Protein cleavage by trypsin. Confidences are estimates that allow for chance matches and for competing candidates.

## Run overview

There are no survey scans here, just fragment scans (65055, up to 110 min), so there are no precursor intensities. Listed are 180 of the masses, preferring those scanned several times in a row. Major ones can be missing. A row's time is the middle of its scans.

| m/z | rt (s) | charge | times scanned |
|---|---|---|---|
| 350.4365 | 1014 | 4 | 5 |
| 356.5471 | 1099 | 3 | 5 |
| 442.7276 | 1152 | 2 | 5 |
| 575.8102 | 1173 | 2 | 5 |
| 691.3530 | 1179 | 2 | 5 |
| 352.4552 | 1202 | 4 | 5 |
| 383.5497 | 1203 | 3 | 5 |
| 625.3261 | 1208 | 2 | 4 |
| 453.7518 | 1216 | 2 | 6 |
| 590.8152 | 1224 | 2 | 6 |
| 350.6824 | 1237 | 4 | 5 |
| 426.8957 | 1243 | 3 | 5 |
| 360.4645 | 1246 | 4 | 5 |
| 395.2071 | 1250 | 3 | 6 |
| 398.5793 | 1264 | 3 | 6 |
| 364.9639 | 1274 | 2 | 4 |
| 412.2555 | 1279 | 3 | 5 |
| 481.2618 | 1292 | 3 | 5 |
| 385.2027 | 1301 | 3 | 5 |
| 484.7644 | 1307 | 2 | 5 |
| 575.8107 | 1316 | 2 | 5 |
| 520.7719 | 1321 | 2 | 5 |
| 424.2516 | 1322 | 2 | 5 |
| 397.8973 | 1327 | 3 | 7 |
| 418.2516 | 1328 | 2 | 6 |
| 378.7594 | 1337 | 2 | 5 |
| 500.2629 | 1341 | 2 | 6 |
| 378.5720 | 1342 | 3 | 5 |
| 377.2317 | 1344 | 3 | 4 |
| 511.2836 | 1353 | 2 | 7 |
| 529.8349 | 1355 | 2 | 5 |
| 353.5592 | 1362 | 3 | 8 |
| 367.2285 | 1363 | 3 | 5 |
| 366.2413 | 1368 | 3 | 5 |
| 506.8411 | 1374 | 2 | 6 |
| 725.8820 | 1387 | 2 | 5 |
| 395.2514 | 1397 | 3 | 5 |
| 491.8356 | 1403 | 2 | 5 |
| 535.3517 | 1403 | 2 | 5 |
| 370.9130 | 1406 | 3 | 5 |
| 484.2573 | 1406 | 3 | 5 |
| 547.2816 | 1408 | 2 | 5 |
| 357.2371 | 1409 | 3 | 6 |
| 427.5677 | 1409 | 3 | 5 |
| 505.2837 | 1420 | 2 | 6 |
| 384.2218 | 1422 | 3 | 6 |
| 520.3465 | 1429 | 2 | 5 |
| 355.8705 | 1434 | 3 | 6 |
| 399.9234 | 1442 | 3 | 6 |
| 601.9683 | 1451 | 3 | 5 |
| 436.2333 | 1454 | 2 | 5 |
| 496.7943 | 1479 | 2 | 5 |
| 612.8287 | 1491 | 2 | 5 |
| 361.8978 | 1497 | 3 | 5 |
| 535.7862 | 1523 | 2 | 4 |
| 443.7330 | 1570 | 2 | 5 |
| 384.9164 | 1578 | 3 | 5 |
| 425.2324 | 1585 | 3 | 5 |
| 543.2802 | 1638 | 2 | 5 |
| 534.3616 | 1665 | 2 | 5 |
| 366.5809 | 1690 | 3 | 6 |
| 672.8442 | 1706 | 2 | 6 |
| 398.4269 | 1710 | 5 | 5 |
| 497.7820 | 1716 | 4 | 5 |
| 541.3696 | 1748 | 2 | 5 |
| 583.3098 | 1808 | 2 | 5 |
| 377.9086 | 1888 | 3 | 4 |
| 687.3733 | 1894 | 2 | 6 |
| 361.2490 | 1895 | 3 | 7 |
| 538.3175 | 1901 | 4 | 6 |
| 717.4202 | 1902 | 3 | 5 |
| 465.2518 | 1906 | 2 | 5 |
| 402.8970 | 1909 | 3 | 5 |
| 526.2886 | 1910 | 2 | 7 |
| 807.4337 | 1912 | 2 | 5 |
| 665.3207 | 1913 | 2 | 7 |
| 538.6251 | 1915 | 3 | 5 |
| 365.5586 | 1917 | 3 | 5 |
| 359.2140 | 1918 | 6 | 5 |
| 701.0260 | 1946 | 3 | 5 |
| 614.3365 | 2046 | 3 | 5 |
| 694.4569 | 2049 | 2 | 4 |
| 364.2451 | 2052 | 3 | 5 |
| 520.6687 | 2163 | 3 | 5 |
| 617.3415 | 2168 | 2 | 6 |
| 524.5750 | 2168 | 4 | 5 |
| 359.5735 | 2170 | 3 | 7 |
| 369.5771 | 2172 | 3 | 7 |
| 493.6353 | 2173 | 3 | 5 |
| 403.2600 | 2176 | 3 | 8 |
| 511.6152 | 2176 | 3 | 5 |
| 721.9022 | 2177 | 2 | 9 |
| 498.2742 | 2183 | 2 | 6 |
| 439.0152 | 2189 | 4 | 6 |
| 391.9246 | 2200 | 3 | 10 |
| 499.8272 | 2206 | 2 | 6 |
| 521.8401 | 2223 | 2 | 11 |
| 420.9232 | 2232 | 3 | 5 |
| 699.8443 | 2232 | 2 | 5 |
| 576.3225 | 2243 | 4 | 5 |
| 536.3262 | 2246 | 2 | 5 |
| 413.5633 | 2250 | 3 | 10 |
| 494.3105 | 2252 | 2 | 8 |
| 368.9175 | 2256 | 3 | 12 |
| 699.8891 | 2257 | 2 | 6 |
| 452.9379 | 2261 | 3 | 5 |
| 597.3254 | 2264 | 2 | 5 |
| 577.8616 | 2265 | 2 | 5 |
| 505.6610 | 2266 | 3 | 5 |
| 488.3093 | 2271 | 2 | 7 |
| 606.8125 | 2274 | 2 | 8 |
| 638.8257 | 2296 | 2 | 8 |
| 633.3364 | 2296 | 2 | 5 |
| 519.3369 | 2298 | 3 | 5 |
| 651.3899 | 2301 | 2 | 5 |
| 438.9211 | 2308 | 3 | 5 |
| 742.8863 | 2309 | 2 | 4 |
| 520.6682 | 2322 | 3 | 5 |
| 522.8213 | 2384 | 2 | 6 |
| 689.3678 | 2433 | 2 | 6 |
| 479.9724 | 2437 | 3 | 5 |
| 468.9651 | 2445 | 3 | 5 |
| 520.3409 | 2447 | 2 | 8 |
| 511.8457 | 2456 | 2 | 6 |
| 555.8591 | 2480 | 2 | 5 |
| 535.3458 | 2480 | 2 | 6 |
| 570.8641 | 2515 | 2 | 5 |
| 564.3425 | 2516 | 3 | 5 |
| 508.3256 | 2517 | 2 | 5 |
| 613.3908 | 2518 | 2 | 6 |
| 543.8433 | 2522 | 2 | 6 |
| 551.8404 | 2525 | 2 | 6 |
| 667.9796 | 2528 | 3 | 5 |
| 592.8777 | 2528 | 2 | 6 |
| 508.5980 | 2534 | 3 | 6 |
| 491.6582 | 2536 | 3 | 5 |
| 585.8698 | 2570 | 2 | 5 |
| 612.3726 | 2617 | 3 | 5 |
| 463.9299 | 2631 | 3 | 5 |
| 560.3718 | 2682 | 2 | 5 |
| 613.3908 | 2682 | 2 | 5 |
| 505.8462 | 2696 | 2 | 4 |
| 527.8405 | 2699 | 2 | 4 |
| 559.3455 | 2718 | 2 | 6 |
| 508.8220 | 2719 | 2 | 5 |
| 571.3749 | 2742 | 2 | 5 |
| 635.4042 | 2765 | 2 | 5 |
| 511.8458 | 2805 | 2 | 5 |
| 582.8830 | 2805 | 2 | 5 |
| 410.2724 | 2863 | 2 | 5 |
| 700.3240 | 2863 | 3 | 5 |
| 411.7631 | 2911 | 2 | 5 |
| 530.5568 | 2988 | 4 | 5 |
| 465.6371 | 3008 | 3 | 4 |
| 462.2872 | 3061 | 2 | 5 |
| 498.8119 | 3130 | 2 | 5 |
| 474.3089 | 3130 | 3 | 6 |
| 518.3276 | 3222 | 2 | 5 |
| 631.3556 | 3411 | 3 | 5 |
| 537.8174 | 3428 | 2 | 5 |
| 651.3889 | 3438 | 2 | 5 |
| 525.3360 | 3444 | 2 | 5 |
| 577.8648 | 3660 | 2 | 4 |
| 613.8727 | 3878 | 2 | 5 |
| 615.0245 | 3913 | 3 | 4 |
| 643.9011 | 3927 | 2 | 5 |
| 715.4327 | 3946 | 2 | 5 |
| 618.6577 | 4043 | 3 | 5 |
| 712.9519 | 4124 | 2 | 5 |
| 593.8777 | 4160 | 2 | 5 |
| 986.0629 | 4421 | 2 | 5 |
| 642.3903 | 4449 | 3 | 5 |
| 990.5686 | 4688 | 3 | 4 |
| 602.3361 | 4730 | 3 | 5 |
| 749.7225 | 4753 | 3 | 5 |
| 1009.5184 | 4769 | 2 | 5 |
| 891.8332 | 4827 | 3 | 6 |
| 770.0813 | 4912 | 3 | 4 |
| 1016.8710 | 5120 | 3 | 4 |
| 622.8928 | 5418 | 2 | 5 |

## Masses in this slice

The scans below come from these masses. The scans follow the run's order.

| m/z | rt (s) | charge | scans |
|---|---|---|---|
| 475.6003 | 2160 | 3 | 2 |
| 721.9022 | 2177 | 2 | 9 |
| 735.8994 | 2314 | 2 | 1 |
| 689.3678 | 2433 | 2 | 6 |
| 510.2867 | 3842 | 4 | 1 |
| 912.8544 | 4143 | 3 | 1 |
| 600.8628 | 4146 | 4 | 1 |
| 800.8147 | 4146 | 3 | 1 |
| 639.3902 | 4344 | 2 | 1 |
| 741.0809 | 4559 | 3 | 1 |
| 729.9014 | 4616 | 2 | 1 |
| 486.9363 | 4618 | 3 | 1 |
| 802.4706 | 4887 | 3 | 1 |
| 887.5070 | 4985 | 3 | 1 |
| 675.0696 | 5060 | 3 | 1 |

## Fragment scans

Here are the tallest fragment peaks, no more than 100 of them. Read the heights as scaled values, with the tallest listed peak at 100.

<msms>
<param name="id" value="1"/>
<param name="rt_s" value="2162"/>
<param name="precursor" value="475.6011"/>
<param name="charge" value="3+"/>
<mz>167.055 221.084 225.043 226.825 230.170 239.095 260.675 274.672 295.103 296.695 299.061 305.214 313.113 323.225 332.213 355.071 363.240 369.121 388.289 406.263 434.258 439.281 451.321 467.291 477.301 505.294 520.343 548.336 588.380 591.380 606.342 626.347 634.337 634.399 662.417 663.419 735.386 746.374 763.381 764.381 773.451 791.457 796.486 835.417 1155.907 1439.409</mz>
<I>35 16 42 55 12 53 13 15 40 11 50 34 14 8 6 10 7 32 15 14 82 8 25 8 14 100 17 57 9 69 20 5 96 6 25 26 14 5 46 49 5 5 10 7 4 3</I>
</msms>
Shortlist:
  [TMTpro]-EAEEAAS[Dehydrated]K[TMTpro] | 0.90
Peak labels:
b2: 505.294
b3: 634.337
b1: 434.258
y3: 591.380
b4: 763.381
tag ion: 305.214
y1: 451.321
y4: 662.417
a3: 606.342
y2: 520.343
a2: 477.301
a4: 735.386
a1: 406.263
y2^2+: 260.675
y5: 791.457
y5-18: 773.451

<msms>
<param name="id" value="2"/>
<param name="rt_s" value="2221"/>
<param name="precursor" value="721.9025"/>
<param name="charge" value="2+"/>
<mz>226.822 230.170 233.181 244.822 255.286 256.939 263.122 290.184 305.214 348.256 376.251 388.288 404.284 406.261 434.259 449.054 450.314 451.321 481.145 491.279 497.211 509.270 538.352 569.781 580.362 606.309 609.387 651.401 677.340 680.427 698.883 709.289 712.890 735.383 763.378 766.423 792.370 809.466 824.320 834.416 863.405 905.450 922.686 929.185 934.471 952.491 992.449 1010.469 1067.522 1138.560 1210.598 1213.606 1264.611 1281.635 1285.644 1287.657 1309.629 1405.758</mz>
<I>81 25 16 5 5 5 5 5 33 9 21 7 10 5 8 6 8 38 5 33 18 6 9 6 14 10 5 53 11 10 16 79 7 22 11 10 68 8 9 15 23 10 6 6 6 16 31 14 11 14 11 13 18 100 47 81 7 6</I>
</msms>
Against scan 1, the neutral mass is about 18.01 Da heavier. The peaks in common include that scan's b1, b4 and y1. Moved by the same mass: scan 1's y2 to 538.352, y3 to 609.387, y4 to 680.427, y5 to 809.466.
Shortlist:
  [TMTpro]-EAEEAASK[TMTpro] | 0.90
Peak labels:
y1: 451.321
tag ion: 305.214
a4: 735.383
b5: 834.416
b4: 763.378
y4: 680.427
b6: 905.450
y2: 538.352
y5: 809.466
b1: 434.259
precursor-18^2+: 712.890
y3: 609.387
a1: 406.261

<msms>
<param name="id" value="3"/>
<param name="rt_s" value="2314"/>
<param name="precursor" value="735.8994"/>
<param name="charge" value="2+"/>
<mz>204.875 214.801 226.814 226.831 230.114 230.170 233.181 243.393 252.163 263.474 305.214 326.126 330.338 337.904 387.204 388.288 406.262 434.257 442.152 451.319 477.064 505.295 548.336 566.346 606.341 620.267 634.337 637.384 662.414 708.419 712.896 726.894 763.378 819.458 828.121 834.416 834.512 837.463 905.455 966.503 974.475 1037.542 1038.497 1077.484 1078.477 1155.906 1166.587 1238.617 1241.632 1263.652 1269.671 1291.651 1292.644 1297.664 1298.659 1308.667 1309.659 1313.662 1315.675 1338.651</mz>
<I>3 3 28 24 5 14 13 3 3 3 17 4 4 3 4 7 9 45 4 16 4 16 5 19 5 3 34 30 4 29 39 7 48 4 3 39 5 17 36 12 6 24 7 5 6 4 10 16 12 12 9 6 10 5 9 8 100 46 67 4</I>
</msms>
Against scan 2, this peptide measures about 27.99 Da heavier. The peaks in common include that scan's b1, b4, b5, b6 and y1. Shifted by that mass: scan 2's y2 to 566.346, y3 to 637.384, y4 to 708.419, y5 to 837.463.
Shortlist:
  [TMTpro]-EAEEAAS[Formyl]K[TMTpro] | 0.90
Peak labels:
b4: 763.378
b1: 434.257
b5: 834.416
b6: 905.455
b3: 634.337
y3: 637.384
y4: 708.419
y7: 1037.542
y2: 566.346
tag ion: 305.214
y5: 837.463
b2: 505.295
y1: 451.319
y6: 966.503
a1: 406.262
precursor-18^2+: 726.894
y2-18: 548.336
a3: 606.341
y5-18: 819.458

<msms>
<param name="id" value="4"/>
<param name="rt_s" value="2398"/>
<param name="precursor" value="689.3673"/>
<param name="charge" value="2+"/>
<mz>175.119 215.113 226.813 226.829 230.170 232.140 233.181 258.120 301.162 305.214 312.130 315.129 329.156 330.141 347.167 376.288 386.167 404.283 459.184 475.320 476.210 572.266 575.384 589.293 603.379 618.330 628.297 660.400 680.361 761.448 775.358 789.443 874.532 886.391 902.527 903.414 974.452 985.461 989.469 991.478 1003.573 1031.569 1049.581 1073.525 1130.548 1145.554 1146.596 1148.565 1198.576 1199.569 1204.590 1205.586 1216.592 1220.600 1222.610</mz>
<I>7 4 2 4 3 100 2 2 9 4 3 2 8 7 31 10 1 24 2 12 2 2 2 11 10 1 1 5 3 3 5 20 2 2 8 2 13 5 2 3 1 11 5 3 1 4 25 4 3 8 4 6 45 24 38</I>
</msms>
Shortlist: unidentified

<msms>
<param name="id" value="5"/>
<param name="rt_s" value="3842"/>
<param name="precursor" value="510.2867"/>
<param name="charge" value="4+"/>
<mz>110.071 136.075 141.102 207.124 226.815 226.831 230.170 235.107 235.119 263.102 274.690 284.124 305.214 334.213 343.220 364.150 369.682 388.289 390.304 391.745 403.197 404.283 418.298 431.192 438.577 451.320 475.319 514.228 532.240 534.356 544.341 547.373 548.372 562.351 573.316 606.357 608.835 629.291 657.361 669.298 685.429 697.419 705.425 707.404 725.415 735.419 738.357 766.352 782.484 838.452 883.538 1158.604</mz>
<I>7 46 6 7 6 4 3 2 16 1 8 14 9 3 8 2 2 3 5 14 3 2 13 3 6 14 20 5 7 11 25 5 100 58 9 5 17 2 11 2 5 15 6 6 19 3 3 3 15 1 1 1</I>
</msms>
Shortlist:
  [TMTpro]-IGSYPADFTPHPK[TMTpro] | 0.99
Peak labels:
y2: 548.372
b3: 562.351
Y immonium: 136.075
b3-18: 544.341
b2: 475.319
b4: 725.415
y8^2+: 608.835
int PH: 235.119
a4: 697.419
y4: 782.484
y4^2+: 391.745
y1: 451.320
int PAD: 284.124
b1: 418.298
a3: 534.356
y9^2+: 657.361
y7^2+: 573.316
tag ion: 305.214
y2^2+: 274.690
y3^2+: 343.220
int PH-28: 207.124
H immonium: 110.071
int PADFT: 532.240
y9^3+: 438.577
b4-18: 707.404
y3: 685.429
a1: 390.304
int PADF: 431.192
int PADFTP: 629.291
int DFT: 364.150
int DF-28: 235.107
int DF: 263.102
y5: 883.538

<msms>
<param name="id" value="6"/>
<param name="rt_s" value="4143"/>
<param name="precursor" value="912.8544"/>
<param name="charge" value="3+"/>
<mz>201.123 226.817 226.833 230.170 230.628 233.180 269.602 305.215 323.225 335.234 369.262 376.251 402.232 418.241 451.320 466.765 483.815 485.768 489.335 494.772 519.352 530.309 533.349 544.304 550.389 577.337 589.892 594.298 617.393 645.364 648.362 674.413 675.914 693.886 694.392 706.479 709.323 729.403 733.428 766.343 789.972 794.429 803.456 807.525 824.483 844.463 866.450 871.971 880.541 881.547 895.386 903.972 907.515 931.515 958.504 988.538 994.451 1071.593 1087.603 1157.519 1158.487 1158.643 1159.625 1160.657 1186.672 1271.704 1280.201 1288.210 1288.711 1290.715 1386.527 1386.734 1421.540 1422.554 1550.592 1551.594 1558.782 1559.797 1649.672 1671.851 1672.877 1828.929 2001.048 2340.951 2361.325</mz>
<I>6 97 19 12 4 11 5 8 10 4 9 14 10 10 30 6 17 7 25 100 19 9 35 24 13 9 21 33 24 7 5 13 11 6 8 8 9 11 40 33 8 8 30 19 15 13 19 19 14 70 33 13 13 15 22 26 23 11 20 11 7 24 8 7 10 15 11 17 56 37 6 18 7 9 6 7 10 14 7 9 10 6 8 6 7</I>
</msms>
Shortlist:
  [TMTpro]-K[TMTpro]TAGVLGDDLSLNAQQVSGVR | 0.99
Peak labels:
b9^2+: 733.428
b5^2+: 533.349
y9: 958.504
b6^2+: 589.892
y13: 1386.734
b4^2+: 483.815
b11-18^2+: 824.483
y12: 1271.704
y15 M+1: 1559.797
y8: 844.463
b8^2+: 675.914
y10: 1071.593
y4: 418.241
y15: 1558.782
y16: 1671.851
b1^2+: 369.262
b10^2+: 789.972
tag ion: 305.215
y6: 645.364

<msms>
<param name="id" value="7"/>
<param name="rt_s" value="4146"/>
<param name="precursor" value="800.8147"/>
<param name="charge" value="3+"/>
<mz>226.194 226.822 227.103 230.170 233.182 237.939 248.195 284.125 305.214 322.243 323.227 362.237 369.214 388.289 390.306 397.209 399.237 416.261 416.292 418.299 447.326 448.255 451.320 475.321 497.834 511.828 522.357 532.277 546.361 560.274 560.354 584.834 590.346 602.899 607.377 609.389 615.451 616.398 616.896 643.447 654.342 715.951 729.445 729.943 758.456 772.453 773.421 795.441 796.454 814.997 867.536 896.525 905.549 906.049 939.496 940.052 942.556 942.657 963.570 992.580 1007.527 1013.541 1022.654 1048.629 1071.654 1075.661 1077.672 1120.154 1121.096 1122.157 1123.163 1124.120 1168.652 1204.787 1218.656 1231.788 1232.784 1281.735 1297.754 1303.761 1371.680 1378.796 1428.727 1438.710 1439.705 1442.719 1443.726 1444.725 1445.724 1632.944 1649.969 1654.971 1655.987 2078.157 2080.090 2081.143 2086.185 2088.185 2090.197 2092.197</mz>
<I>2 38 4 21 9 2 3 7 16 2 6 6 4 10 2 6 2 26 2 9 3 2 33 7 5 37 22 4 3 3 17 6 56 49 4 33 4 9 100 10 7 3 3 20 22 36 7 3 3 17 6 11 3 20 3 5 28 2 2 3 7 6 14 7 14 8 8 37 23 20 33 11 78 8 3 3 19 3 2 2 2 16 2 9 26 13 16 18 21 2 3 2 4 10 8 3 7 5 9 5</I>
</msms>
Shortlist:
  [TMTpro]-GIDK[TMTpro]PIPEGLYSAK[TMTpro] | 0.99
Peak labels:
b6^2+: 616.896
y8: 1168.652
b3: 590.346
b4^2+: 511.828
y4: 772.453
y3: 609.389
y1: 451.320
y6: 942.556
b9^2+: 758.456
y2: 522.357
y11^2+: 906.049
b8^2+: 729.943
b6: 1232.784
b5^2+: 560.354
b10^2+: 814.997
tag ion: 305.214
y10: 1378.796
b4: 1022.654
b11^2+: 896.525
int K[TMTpro]PI: 643.447
a6: 1204.787
b2: 475.321
int PEG: 284.125
b1: 362.237
int IPEG: 397.209
y8^2+: 584.834
b12^2+: 940.052
int PE: 227.103
int PEGLY: 560.274
a2: 447.326
y9: 1281.735
y12^2+: 963.570

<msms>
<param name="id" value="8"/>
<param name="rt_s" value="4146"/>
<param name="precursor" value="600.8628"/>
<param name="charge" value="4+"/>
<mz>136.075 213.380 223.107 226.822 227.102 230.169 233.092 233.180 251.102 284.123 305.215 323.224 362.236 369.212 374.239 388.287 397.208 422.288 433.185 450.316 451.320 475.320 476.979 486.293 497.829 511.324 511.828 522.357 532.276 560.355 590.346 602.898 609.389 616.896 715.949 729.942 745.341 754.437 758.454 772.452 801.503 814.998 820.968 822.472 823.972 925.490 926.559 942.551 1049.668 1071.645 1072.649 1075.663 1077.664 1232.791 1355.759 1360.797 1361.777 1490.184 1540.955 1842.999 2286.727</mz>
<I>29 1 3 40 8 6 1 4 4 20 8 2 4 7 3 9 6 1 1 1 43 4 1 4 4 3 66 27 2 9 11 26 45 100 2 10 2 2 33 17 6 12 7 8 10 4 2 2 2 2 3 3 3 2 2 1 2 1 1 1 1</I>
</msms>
Same neutral mass as scan 7, at another charge and at about the same time. Shared peaks include that scan's b8^2+, b9^2+, b10^2+, y1, y2, y3, y4 and y6.
Shortlist:
  [TMTpro]-GIDK[TMTpro]PIPEGLYSAK[TMTpro] | 0.99
Peak labels:
b6^2+: 616.896
b4^2+: 511.828
y3: 609.389
y1: 451.320
b9^2+: 758.454
Y immonium: 136.075
y2: 522.357
int PEG: 284.123
y4: 772.452
b10^2+: 814.998
b3: 590.346
b8^2+: 729.942
b5^2+: 560.355
tag ion: 305.215
int PE: 227.102
int IPEG: 397.208
b2: 475.320
int YS: 251.102
b1: 362.236
int YS-28: 223.107
y4-18: 754.437
b6: 1232.791
y6: 942.551
int YS-18: 233.092

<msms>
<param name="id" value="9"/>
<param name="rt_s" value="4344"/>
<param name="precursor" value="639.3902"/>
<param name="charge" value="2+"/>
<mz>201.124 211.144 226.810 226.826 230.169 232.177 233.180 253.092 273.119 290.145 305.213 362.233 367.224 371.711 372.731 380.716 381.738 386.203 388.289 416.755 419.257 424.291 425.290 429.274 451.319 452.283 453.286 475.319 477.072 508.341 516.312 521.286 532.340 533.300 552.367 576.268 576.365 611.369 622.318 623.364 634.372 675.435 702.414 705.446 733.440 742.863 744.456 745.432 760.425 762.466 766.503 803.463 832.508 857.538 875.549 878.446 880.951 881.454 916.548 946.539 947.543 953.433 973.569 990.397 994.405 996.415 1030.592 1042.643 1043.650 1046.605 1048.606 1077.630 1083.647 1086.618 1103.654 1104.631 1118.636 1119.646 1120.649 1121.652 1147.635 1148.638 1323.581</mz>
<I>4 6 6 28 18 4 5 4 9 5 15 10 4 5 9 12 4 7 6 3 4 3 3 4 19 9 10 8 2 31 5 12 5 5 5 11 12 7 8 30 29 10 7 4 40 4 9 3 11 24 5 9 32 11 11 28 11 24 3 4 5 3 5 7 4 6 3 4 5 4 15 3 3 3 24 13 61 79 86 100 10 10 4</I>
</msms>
Shortlist:
  [TMTpro]-GLTVSLLDR | 0.99
Peak labels:
b8: 1103.654
b5: 762.466
tag ion: 305.213
b3: 576.365
b6-18: 857.538
b6: 875.549
b4: 675.435
b1: 362.233
b5-18: 744.456
y2-17: 273.119
y7: 803.463
b2: 475.319
y3-17: 386.203
y6: 702.414
y4: 516.312
y2: 290.145
y8: 916.548

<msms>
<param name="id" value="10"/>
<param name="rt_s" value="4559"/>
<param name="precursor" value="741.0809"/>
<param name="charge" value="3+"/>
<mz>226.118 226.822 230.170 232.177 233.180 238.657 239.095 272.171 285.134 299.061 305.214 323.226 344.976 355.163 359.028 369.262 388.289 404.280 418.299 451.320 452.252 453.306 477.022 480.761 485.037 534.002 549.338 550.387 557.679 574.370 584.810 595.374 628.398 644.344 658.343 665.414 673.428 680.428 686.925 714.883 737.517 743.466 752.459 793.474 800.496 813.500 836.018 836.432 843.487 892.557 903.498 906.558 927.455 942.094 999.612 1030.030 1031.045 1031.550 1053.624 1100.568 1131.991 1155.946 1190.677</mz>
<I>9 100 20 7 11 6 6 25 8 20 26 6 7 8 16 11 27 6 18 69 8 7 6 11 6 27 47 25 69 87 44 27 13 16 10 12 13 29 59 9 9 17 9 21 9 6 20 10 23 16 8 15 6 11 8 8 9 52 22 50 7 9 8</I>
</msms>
Shortlist:
  [TMTpro]-LMPQEGAHFLQDVK[TMTpro] | 0.99
Peak labels:
y1: 451.320
b7: 1031.550
b2: 549.338
b8^2+: 584.810
tag ion: 305.214
y2: 550.387
y6: 1053.624
y4: 793.474
b1: 418.299
y5: 906.558
y3: 665.414
b9^2+: 658.343
b12^2+: 836.432
b10^2+: 714.883
int PQE: 355.163
y7: 1190.677
b5: 903.498

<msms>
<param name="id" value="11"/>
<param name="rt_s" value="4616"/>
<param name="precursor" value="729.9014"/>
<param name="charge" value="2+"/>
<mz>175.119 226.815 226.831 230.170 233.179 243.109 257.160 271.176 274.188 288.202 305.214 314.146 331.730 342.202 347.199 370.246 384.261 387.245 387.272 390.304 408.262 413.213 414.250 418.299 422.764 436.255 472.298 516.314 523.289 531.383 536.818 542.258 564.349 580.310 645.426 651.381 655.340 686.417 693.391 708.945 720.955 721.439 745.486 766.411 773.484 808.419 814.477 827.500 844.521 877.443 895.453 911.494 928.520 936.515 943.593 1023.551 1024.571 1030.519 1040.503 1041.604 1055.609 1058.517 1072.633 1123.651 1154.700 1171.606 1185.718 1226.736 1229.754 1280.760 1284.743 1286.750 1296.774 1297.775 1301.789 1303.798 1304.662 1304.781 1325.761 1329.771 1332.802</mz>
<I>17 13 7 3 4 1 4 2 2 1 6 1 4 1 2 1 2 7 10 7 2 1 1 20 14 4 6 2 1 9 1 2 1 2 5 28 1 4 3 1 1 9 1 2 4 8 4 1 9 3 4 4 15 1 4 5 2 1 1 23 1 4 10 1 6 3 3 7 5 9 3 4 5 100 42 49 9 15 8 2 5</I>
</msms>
Shortlist:
  [TMTpro]-MSGIDSYLLR | 0.99
Peak labels:
y5: 651.381
y1: 175.119
b5: 808.419
tag ion: 305.214
y9: 1023.551
b7: 1058.517
b1: 436.255
b6: 895.453
b8: 1171.606
b6-18: 877.443
b4: 693.391
a1: 408.262
b3: 580.310
y2-17: 271.176
y3-17: 384.261
y6: 766.411
y8: 936.515
b7-18: 1040.503
y4: 564.349
b2: 523.289
a7: 1030.519
y2: 288.202
Another precursor seems to contribute: [TMTpro]-LINQAVEIVR [z=2] - y2 274.188, y3 387.272, y4 516.314, b2 531.383, b3 645.426, y6 686.417, b4 773.484, y7 814.477, b5 844.521, y8 928.520, b6 943.593, y9 1041.604, b7 1072.633, b8 1185.718

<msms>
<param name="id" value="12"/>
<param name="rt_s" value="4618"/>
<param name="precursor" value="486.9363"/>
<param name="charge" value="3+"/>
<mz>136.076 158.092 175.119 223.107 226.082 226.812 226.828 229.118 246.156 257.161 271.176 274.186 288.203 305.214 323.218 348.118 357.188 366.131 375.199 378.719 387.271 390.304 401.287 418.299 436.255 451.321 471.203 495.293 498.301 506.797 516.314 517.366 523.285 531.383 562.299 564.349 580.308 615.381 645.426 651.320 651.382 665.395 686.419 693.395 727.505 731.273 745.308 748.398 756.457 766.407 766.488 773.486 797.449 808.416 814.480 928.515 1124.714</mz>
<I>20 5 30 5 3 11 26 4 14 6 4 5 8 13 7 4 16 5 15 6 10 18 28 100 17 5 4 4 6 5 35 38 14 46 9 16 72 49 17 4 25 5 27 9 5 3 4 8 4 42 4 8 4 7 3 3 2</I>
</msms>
Same neutral mass as scan 11, in a different charge state and at about the same time. Shared peaks include that scan's b3, b4, b5, y1, y2, y4, y5 and y6.
Shortlist:
  [TMTpro]-MSGIDSYLLR | 0.99
Peak labels:
b3: 580.308
y6: 766.407
y1: 175.119
y3: 401.287
y5: 651.382
Y immonium: 136.076
b1: 436.255
y4: 564.349
y6-17^2+: 375.199
b2: 523.285
tag ion: 305.214
b3-18: 562.299
b4: 693.395
y6-18: 748.398
y2: 288.203
b5: 808.416
a4: 665.395
int DSY: 366.131
y1-17: 158.092
a2: 495.293
int DSY-18: 348.118
y2-17: 271.176
Another precursor seems to contribute: [TMTpro]-LINQAVEIVR [z=3] - y2 274.186, y3 387.271, y4 516.314, b2 531.383, y5 615.381, b3 645.426, y6 686.419, b4 773.486, y7 814.480, y8 928.515

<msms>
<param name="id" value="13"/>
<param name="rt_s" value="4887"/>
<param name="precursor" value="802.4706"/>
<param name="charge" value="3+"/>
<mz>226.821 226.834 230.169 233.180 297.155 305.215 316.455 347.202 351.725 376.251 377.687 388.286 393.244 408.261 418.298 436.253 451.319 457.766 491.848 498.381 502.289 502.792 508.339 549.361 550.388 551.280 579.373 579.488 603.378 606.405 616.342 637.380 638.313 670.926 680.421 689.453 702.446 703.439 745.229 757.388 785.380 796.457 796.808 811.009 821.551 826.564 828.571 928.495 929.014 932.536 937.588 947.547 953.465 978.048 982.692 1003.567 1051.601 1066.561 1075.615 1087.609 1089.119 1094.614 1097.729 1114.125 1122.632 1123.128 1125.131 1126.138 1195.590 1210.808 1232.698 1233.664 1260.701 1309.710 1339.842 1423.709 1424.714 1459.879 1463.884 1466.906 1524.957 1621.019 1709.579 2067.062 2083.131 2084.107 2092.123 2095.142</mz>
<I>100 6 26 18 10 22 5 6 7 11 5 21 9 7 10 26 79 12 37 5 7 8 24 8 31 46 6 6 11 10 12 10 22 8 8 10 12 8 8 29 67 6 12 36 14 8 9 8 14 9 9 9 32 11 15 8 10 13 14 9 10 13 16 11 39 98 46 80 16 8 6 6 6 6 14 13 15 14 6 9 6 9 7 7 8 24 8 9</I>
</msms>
Shortlist:
  [TMTpro]-MDSFPAIEIDK[TMTpro]VK[TMTpro] | 0.99
Peak labels:
y1: 451.319
b4: 785.380
b2: 551.280
y3^2+: 491.848
y9^2+: 811.009
b6: 953.465
y2: 550.388
a4: 757.388
b1: 436.253
tag ion: 305.215
b3: 638.313
b8: 1195.590
y4: 1097.729
y3: 982.692
b10 M+1: 1424.714
y6: 1339.842
b10: 1423.709
b7: 1066.561
b12^2+: 978.048
y9: 1621.019
y5: 1210.808
y4^2+: 549.361
a1: 408.261
precursor-18^3+: 796.457

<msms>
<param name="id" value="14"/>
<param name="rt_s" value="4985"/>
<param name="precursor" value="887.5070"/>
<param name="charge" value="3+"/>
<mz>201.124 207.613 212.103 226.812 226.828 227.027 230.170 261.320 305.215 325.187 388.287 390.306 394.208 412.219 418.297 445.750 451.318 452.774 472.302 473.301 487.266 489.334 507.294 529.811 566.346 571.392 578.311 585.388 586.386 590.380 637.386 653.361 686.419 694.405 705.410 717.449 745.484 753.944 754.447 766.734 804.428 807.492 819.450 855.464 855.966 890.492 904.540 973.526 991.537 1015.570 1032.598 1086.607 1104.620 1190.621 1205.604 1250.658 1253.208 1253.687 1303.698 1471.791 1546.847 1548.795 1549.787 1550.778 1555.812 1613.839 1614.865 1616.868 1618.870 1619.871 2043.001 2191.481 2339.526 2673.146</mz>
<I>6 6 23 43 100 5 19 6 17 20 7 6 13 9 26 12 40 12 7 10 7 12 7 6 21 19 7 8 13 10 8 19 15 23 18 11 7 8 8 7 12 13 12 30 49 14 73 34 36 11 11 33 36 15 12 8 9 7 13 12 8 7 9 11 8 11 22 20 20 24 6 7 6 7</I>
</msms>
Shortlist:
  [TMTpro]-IATDNATIPNLSLQPLGADK[TMTpro] | 0.99
Peak labels:
y6: 904.540
y1: 451.318
b8: 1104.620
b7: 991.537
b7-18: 973.526
b1: 418.297
y4: 694.405
y2: 566.346
int IPN: 325.187
int PNLSLQ: 653.361
b4: 705.410
tag ion: 305.215
b6: 890.492
y5: 807.492
b5: 819.450
y6^2+: 452.774
b2: 489.334
y7: 1032.598
y7-17: 1015.570
b3: 590.380
int PNLS: 412.219
y3: 637.386
a1: 390.306

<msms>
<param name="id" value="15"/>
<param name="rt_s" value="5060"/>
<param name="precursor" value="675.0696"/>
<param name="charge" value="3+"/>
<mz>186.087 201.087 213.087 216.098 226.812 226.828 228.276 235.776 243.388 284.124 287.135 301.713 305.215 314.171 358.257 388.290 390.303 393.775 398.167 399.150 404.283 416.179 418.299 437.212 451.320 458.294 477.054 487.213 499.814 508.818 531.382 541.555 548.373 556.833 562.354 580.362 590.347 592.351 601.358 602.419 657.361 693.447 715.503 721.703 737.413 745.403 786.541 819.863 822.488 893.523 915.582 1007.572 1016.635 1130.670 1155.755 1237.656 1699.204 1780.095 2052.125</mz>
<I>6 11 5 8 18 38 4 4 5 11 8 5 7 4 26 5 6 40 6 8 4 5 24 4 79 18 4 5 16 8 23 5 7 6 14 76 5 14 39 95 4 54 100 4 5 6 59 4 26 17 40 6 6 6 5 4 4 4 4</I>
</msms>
Shortlist:
  [TMTpro]-ILALAETNAELEK[TMTpro] | 0.99
Peak labels:
b4: 715.503
b3: 602.419
y1: 451.320
y2: 580.362
b5: 786.541
y3: 693.447
b6: 915.582
y4: 822.488
b1: 418.299
b2: 531.382
y5: 893.523
y2-18: 562.354
int AE: 201.087
int TNA: 287.135
int TN: 216.098
tag ion: 305.215
b7: 1016.635
int NA: 186.087
y6: 1007.572
b8: 1130.670
a1: 390.303
int AETN: 416.179
int LAE: 314.171
y8: 1237.656

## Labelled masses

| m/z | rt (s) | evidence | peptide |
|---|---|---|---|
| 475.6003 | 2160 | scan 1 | [TMTpro]-EAEEAAS[Dehydrated]K[TMTpro] |
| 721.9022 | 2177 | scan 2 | [TMTpro]-EAEEAASK[TMTpro] |
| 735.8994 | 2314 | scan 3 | [TMTpro]-EAEEAAS[Formyl]K[TMTpro] |
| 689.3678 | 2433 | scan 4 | no label |
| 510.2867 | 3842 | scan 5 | [TMTpro]-IGSYPADFTPHPK[TMTpro] |
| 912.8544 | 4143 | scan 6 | [TMTpro]-K[TMTpro]TAGVLGDDLSLNAQQVSGVR |
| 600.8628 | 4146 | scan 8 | [TMTpro]-GIDK[TMTpro]PIPEGLYSAK[TMTpro] |
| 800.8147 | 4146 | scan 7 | [TMTpro]-GIDK[TMTpro]PIPEGLYSAK[TMTpro] |
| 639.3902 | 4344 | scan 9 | [TMTpro]-GLTVSLLDR |
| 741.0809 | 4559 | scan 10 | [TMTpro]-LMPQEGAHFLQDVK[TMTpro] |
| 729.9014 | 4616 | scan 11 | [TMTpro]-MSGIDSYLLR |
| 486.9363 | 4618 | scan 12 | [TMTpro]-MSGIDSYLLR |
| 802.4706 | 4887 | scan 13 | [TMTpro]-MDSFPAIEIDK[TMTpro]VK[TMTpro] |
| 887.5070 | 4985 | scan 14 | [TMTpro]-IATDNATIPNLSLQPLGADK[TMTpro] |
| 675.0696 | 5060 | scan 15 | [TMTpro]-ILALAETNAELEK[TMTpro] |